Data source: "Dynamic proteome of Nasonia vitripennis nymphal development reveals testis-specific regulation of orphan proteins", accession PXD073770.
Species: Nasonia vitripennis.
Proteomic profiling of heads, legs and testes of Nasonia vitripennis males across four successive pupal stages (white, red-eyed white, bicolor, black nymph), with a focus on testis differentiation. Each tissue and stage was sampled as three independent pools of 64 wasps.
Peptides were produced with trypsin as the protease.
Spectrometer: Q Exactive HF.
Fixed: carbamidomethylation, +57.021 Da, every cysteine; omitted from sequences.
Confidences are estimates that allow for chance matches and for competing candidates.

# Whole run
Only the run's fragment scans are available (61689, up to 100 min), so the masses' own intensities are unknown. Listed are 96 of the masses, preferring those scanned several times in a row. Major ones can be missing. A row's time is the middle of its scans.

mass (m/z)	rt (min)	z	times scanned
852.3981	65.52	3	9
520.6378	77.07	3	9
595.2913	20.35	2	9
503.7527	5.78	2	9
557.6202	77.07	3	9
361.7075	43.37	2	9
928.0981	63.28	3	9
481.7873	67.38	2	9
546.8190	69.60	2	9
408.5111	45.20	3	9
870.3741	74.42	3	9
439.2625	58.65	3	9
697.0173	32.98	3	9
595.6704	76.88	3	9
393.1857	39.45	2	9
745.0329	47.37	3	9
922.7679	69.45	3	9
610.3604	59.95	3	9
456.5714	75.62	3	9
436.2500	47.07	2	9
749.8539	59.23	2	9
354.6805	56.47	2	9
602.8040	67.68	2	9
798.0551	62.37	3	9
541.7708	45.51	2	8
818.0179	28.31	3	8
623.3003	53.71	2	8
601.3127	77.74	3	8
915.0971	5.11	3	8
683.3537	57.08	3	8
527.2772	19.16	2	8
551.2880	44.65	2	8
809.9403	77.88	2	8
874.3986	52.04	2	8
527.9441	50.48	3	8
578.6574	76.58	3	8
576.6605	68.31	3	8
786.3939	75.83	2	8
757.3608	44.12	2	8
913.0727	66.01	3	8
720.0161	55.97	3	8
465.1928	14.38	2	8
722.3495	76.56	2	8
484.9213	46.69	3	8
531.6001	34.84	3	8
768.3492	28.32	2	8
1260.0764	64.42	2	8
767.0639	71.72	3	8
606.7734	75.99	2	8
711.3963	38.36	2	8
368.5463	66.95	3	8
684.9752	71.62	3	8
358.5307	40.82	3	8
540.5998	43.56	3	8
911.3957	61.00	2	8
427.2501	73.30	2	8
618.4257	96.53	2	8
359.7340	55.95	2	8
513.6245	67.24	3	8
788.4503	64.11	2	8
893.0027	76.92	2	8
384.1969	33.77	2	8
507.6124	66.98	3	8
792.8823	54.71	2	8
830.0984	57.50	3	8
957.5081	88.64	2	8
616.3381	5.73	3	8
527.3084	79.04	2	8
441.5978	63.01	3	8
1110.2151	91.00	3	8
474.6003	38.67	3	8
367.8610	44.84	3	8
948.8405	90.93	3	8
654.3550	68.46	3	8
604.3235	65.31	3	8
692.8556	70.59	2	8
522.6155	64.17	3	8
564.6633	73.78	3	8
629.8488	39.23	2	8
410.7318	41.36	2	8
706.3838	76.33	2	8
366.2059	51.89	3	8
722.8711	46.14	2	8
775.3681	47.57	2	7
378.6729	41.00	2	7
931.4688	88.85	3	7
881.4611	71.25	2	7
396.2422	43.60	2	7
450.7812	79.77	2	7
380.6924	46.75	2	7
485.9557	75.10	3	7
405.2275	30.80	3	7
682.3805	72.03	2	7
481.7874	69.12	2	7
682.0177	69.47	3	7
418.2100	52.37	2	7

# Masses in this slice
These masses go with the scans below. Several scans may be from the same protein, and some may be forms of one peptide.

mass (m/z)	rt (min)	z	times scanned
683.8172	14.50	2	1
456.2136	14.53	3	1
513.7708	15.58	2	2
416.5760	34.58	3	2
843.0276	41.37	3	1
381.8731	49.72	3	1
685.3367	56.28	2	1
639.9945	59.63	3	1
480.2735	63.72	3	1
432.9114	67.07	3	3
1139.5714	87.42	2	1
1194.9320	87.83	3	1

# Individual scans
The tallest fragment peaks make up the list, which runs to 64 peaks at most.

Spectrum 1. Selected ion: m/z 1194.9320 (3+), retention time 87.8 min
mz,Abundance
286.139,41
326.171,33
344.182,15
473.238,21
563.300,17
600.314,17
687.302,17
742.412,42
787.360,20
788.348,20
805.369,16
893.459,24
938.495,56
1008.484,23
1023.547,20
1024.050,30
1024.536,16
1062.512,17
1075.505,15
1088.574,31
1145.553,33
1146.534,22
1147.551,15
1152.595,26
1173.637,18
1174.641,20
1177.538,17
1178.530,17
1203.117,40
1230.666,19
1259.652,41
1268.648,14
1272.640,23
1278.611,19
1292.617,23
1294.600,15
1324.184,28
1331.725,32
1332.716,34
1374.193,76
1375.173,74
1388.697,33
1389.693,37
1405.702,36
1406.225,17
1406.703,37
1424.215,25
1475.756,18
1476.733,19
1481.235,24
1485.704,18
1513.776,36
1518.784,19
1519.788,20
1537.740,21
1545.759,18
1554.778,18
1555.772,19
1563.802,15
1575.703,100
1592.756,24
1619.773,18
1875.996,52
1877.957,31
Ranking:
1. EITFENAEELTEEGLPFLILFHDSKDTESVK isolated at M+2 (almost certain, 99%)
Source protein: Thioredoxin domain-containing protein (A0A7M7QAX4)
Peak identities:
ion	m/z
y5	563.300
y8	893.459
y9	1008.484
y10	1145.553
y11	1292.617
y12	1405.702
y13	1518.784
y16	1875.996
y16^2	938.495
y18^2	1023.547
y20^2	1152.595
y21^2	1203.117
y22^2	1259.652
y23^2	1324.184
y24^2	1388.697
y25^2	1424.215
y26^2	1481.235
y27^2	1545.759
b3	344.182
b7	805.369
b3-18	326.171
b4-18	473.238
b7-18	787.360
b7-17	788.348
b22-17^2	1278.611
y18^2 iso1	1024.050
y12 iso1	1406.703
y13 iso1	1519.788

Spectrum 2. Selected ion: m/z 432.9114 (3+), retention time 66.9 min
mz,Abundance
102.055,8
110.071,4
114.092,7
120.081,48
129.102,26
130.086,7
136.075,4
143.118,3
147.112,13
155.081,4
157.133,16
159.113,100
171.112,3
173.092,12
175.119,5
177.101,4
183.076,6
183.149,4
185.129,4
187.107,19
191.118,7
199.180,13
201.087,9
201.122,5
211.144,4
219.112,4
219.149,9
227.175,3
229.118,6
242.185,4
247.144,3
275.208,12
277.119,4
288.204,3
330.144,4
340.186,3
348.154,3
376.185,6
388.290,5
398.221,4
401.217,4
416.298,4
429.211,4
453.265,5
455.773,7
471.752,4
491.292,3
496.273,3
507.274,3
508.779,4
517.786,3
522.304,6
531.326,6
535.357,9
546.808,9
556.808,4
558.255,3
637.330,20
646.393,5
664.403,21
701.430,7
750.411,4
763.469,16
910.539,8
Ranking:
1. SVEAFVEFIKK (almost certain, 99%)
Source protein: Thioredoxin domain-containing protein (A0A7M7QAX4)
Peak identities:
ion	m/z
y1	147.112
y2	275.208
y3	388.290
y4	535.357
y5	664.403
y6	763.469
y7	910.539
y7^2	455.773
y8^2	491.292
b2	187.107
y1-18	129.102
y1-17	130.086
y5-18	646.393
y9-18^2	546.808
a2	159.113
int. EA-28	173.092
int. EA-18	183.076
int. AF-28	191.118
int. EA	201.087
int. VE-28	201.122
int. AF	219.112
int. FV-28	219.149
int. VE	229.118
int. IK	242.185
int. FV	247.144
int. EF	277.119
int. EAF-18	330.144
int. EAF	348.154
int. FVE	376.185
immonium E	102.055
immonium F	120.081

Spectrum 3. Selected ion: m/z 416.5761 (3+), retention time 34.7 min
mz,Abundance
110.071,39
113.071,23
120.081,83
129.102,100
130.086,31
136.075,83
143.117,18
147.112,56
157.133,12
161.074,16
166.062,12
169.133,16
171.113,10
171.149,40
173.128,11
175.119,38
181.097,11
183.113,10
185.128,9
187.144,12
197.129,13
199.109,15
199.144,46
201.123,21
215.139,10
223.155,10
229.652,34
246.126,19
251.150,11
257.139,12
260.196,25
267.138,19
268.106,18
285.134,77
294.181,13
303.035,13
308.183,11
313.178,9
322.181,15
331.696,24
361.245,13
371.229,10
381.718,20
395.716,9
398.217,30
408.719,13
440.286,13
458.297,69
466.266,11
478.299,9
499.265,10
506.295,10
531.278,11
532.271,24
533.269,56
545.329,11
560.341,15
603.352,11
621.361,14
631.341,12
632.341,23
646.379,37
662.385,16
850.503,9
Ranking:
1. FHITKYPTLK (almost certain, 99%)
Source protein: Thioredoxin domain-containing protein (A0A7M7QAX4)
Peak identities:
ion	m/z
y1	147.112
y2	260.196
y3	361.245
y4	458.297
y4^2	229.652
y5	621.361
y7	850.503
b2	285.134
b3	398.217
b4	499.265
b6^2	395.716
y1-18	129.102
y1-17	130.086
y4-18	440.286
y5-18	603.352
a2	257.139
int. PT-28	171.113
int. PT-18	181.097
int. IT-28	187.144
int. IT-18	197.129
int. PT	199.109
int. IT	215.139
int. HI-28	223.155
int. HI	251.150
int. ITKY	506.295
immonium H	110.071
immonium F	120.081
immonium Y	136.075

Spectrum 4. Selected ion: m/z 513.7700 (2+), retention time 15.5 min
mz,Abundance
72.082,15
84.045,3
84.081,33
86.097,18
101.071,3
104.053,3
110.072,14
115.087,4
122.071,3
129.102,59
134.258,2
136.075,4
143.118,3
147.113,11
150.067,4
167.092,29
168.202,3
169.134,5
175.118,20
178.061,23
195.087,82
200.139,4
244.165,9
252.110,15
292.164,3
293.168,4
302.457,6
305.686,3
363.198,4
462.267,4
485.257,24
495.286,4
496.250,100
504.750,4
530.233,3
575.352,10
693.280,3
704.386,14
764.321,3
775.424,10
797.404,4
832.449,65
Ranking:
1. GHGAELVSTR (almost certain, 99%)
Source protein: RNA-binding protein 8A (100115053, A0A7M7LM79)
Peak identities:
ion	m/z
y1	175.118
y3	363.198
y4	462.267
y5	575.352
y6	704.386
y7	775.424
y8	832.449
y9^2	485.257
b2	195.087
b3	252.110
a2	167.092
immonium V	72.082
immonium E-18	84.045
immonium L/I	86.097
immonium H	110.072

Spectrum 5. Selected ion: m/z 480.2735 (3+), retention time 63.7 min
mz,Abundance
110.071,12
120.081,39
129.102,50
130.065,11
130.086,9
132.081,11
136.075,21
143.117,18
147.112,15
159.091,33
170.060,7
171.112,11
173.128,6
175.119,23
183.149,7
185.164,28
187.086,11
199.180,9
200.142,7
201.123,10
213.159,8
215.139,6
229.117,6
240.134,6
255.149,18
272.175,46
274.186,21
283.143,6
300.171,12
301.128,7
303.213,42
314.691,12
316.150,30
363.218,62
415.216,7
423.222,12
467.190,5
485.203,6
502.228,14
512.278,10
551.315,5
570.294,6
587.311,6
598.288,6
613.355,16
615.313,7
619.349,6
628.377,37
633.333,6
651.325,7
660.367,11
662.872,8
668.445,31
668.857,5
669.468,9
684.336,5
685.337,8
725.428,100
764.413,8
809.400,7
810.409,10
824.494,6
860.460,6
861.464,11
Ranking:
1. WISDIVPPIDKR (almost certain, 99%)
Source protein: Protein CutA homolog (A0A7M7G988)
Peak identities:
ion	m/z
y1	175.119
y2	303.213
y5	628.377
y5^2	314.691
y6	725.428
y6^2	363.218
y7	824.494
b2	300.171
b4	502.228
b5	615.313
a2	272.175
int. ISD	316.150
int. SDIV	415.216
int. PPID	423.222
int. PPIDK	551.315
immonium W	159.091

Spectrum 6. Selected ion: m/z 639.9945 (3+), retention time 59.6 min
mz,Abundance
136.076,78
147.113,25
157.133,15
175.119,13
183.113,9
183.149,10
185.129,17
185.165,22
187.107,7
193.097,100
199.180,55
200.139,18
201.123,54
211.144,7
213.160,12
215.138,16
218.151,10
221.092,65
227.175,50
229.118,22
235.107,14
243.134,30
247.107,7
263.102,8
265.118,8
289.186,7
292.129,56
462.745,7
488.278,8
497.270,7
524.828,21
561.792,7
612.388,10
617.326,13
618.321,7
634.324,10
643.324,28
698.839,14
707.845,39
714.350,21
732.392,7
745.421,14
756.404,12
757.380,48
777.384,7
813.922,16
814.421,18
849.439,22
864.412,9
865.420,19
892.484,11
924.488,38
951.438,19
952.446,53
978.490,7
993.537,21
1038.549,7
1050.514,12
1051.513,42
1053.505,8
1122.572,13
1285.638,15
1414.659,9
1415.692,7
Ranking:
1. GYALVEYETFKEAQAAK (almost certain, 99%)
Source protein: RNA-binding protein 8A (100115053, A0A7M7LM79)
Peak identities:
ion	m/z
y1	147.113
y2	218.151
y3	289.186
y5	488.278
y6	617.326
y7	745.421
y8	892.484
y9	993.537
y9^2	497.270
y10	1122.572
y10^2	561.792
y11	1285.638
y11^2	643.324
y12^2	707.845
y13^2	757.380
y14^2	813.922
y15^2	849.439
b2	221.092
b3	292.129
y2-18	200.139
y2-17	201.123
y12-18^2	698.839
a2	193.097
int. AL-28	157.133
int. AL	185.129
int. LV-28	185.165
int. LV	213.160
int. VE	229.118
int. YA	235.107
immonium Y	136.076
y14^2 iso1	814.421

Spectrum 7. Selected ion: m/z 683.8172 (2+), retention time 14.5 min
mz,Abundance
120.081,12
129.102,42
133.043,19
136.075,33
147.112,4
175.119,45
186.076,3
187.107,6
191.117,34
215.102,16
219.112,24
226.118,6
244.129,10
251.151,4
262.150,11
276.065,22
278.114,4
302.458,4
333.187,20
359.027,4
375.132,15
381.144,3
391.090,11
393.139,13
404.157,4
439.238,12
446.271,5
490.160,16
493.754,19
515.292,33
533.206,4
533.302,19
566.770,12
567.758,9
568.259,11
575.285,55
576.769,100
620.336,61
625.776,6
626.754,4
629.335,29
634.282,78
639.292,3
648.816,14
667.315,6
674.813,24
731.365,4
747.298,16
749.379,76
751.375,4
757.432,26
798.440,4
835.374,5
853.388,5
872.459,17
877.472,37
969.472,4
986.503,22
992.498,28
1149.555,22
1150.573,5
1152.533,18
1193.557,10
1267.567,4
Ranking:
1. VDCDKESSIASR (almost certain, 99%)
Source protein: Thioredoxin domain-containing protein (A0A7M7QAX4)
Peak identities:
ion	m/z
y1	175.119
y2	262.150
y3	333.187
y4	446.271
y5	533.302
y6	620.336
y7	749.379
y8	877.472
y8^2	439.238
y9	992.498
y10	1152.533
y10^2	576.769
y11	1267.567
y11^2	634.282
b2	215.102
b3	375.132
b4	490.160
b6	747.298
y5-18	515.292
y7-18	731.365
y10-18^2	567.758
y10-17^2	568.259
a2	187.107
parent-18^2	674.813
int. DK	244.129
int. DC	276.065
int. DCD	391.090
int. CDK	404.157
immonium C(cam)	133.043
Apparently also in the isolation window: AFYNDKNPKDR/2 at m/z 684.34, with b2 219.112, y5 629.335, y6 757.432, b7 853.388, y7 872.459, y8 986.503, y9 1149.555, b10 1193.557

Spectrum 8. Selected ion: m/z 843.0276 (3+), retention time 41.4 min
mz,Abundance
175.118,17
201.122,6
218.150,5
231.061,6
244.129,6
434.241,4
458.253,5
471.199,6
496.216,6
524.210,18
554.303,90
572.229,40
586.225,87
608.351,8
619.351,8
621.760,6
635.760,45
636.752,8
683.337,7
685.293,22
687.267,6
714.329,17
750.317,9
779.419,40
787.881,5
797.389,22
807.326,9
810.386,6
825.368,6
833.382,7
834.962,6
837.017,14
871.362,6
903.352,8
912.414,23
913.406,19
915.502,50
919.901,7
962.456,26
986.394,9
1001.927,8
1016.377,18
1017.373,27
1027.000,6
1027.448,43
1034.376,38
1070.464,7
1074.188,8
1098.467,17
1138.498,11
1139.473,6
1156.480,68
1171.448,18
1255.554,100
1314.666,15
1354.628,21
Ranking:
1. DDVGHYESMHVVEDDNEPGPQR isolated at M+2 (almost certain, 99%)
Source protein: RNA-binding protein 8A (100115053, A0A7M7LM79)
Peak identities:
ion	m/z
y1	175.118
y5	554.303
y6	683.337
y7	797.389
y8	912.414
y9	1027.448
y10	1156.480
y11	1255.554
y12	1354.628
y16^2	919.901
y19^2	1098.467
b2	231.061
b5	524.210
b6	687.267
b8	903.352
b9	1034.376
b10	1171.448
b10^2	586.225
b11^2	635.760
b12^2	685.293
b14^2	807.326
b17^2	986.394
y10-17	1139.473
b9-18	1016.377
a5	496.216
b9-18 iso1	1017.373

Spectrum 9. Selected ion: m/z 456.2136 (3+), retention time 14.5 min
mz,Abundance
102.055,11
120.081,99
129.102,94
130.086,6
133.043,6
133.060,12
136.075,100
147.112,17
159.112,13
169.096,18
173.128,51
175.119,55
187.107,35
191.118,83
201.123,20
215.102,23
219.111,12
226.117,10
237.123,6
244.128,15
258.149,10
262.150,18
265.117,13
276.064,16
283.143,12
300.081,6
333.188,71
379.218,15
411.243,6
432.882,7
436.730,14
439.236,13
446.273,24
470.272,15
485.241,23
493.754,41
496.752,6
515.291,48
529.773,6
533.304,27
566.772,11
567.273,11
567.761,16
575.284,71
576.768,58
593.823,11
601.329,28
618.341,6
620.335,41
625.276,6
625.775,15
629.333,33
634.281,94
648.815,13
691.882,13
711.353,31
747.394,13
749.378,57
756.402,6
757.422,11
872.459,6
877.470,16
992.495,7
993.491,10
Same neutral mass as scan 7, at another charge and at about the same time. The peaks in common include that scan's y5, y6, y7, y8, y8^2, y9, y10^2 and y11^2.
Ranking:
1. VDCDKESSIASR (almost certain, 99%)
Source protein: Thioredoxin domain-containing protein (A0A7M7QAX4)
Peak identities:
ion	m/z
y1	175.119
y2	262.150
y3	333.188
y4	446.273
y5	533.304
y6	620.335
y7	749.378
y8	877.470
y8^2	439.236
y9	992.495
y9^2	496.752
y10^2	576.768
y11^2	634.281
b2	215.102
y5-18	515.291
y5-18^2	258.149
y10-18^2	567.761
y11-18^2	625.276
a2	187.107
immonium E	102.055
immonium C(cam)	133.043

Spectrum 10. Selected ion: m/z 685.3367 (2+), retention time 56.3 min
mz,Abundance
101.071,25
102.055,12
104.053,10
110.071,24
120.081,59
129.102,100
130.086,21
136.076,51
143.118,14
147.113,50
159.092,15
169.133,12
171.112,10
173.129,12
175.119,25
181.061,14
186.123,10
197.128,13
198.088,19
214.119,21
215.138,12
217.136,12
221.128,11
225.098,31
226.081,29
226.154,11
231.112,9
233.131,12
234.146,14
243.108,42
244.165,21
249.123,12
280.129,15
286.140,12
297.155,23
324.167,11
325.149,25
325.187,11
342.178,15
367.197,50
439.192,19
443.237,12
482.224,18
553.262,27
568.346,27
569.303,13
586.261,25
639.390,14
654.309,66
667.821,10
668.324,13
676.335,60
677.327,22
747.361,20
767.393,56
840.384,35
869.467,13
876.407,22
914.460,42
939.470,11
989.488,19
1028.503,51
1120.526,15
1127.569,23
Ranking:
1. QNVNFLTADGYK (highly likely, 90%)
Source protein: Thioredoxin domain-containing protein (A0A7M7QAX4)
Peak identities:
ion	m/z
y1	147.113
y3	367.197
y4	482.224
y5	553.262
y6	654.309
y7	767.393
y8	914.460
y9	1028.503
y10	1127.569
b2	243.108
b3	342.178
y1-18	129.102
y1-17	130.086
b2-18	225.098
b2-17	226.081
b3-18	324.167
b3-17	325.149
b4-17	439.192
b5-17	586.261
a1	101.071
parent-18^2	676.335
int. NV-28	186.123
int. LT-18	197.128
int. NV	214.119
int. LT	215.138
immonium F	120.081
immonium Y	136.076

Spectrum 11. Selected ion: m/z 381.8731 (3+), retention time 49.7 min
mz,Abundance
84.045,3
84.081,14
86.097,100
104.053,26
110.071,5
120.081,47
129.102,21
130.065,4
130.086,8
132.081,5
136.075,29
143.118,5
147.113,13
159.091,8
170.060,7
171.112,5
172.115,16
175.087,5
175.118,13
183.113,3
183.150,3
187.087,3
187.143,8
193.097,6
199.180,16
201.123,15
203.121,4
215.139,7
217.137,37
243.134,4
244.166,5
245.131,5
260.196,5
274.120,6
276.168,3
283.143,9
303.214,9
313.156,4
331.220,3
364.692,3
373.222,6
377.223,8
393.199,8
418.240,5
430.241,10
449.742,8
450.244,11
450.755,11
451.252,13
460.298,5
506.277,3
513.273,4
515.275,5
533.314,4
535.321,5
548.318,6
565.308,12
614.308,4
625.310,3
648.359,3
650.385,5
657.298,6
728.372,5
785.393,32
Ranking:
1. MIIGYFDRK isolated at M+1 (almost certain, 99%)
Source protein: Thioredoxin domain-containing protein (A0A7M7QAX4)
Peak identities:
ion	m/z
y1	147.113
y2	303.214
y3	418.240
y4	565.308
y5	728.372
y5^2	364.692
y6	785.393
y6^2	393.199
y7^2	449.742
b2	245.131
y1-18	129.102
y1-17	130.086
a2	217.137
int. IG-28	143.118
int. IG	171.112
immonium K-17	84.081
immonium L/I	86.097
immonium M	104.053
immonium F	120.081
immonium Y	136.075
y7^2 iso1	450.244

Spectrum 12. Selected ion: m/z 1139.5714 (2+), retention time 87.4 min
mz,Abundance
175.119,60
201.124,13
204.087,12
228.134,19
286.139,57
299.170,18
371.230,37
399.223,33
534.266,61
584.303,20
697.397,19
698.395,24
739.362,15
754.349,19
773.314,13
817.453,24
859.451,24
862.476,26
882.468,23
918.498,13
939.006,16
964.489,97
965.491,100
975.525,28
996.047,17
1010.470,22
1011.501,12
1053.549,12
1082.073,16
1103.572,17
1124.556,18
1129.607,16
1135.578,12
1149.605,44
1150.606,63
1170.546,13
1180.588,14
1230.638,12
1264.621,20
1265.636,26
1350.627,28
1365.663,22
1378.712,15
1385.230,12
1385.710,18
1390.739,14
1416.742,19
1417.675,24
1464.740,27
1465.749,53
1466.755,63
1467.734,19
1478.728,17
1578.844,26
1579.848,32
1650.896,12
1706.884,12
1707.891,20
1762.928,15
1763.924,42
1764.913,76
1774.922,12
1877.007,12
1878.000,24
Ranking:
1. DALNGSEILGQAVGVDWCFVK (more likely than not, 75%)
Source protein: RNA-binding protein 8A (100115053, A0A7M7LM79), if the peptide is right
Peak identities:
ion	m/z
y5	739.362
y8	1010.470
y10	1180.588
y12	1365.663
y13	1478.728

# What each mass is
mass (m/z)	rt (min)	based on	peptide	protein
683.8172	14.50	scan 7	VDCDKESSIASR	Thioredoxin domain-containing protein (A0A7M7QAX4)
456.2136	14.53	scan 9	VDCDKESSIASR	Thioredoxin domain-containing protein (A0A7M7QAX4)
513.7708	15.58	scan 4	GHGAELVSTR	RNA-binding protein 8A (A0A7M7LM79)
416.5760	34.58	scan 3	FHITKYPTLK	Thioredoxin domain-containing protein (A0A7M7QAX4)
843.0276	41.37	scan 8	DDVGHYESMHVVEDDNEPGPQR isolated at M+2	RNA-binding protein 8A (A0A7M7LM79)
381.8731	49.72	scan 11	MIIGYFDRK isolated at M+1	Thioredoxin domain-containing protein (A0A7M7QAX4)
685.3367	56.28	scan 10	QNVNFLTADGYK	Thioredoxin domain-containing protein (A0A7M7QAX4)
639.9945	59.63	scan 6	GYALVEYETFKEAQAAK	RNA-binding protein 8A (A0A7M7LM79)
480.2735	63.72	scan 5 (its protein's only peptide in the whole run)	WISDIVPPIDKR	Protein CutA homolog (A0A7M7G988) (rests on one peptide)
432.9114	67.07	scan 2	SVEAFVEFIKK	Thioredoxin domain-containing protein (A0A7M7QAX4)
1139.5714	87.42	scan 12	DALNGSEILGQAVGVDWCFVK (uncertain)	RNA-binding protein 8A (A0A7M7LM79), if the peptide is right
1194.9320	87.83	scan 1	EITFENAEELTEEGLPFLILFHDSKDTESVK isolated at M+2	Thioredoxin domain-containing protein (A0A7M7QAX4)

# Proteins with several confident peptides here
- Scans 1, 2, 3, 7, 9, 10 and 11: 6 peptides of Thioredoxin domain-containing protein (A0A7M7QAX4). These scans cover residues 93-114, 131-141, 165-173, 269-299 and 314-325 of its 426 residues.
- Scans 4, 6 and 8: 3 peptides of RNA-binding protein 8A (100115053, A0A7M7LM79). These scans cover residues 37-68 and 115-131 of its 165 residues. Scan 12 may belong here too.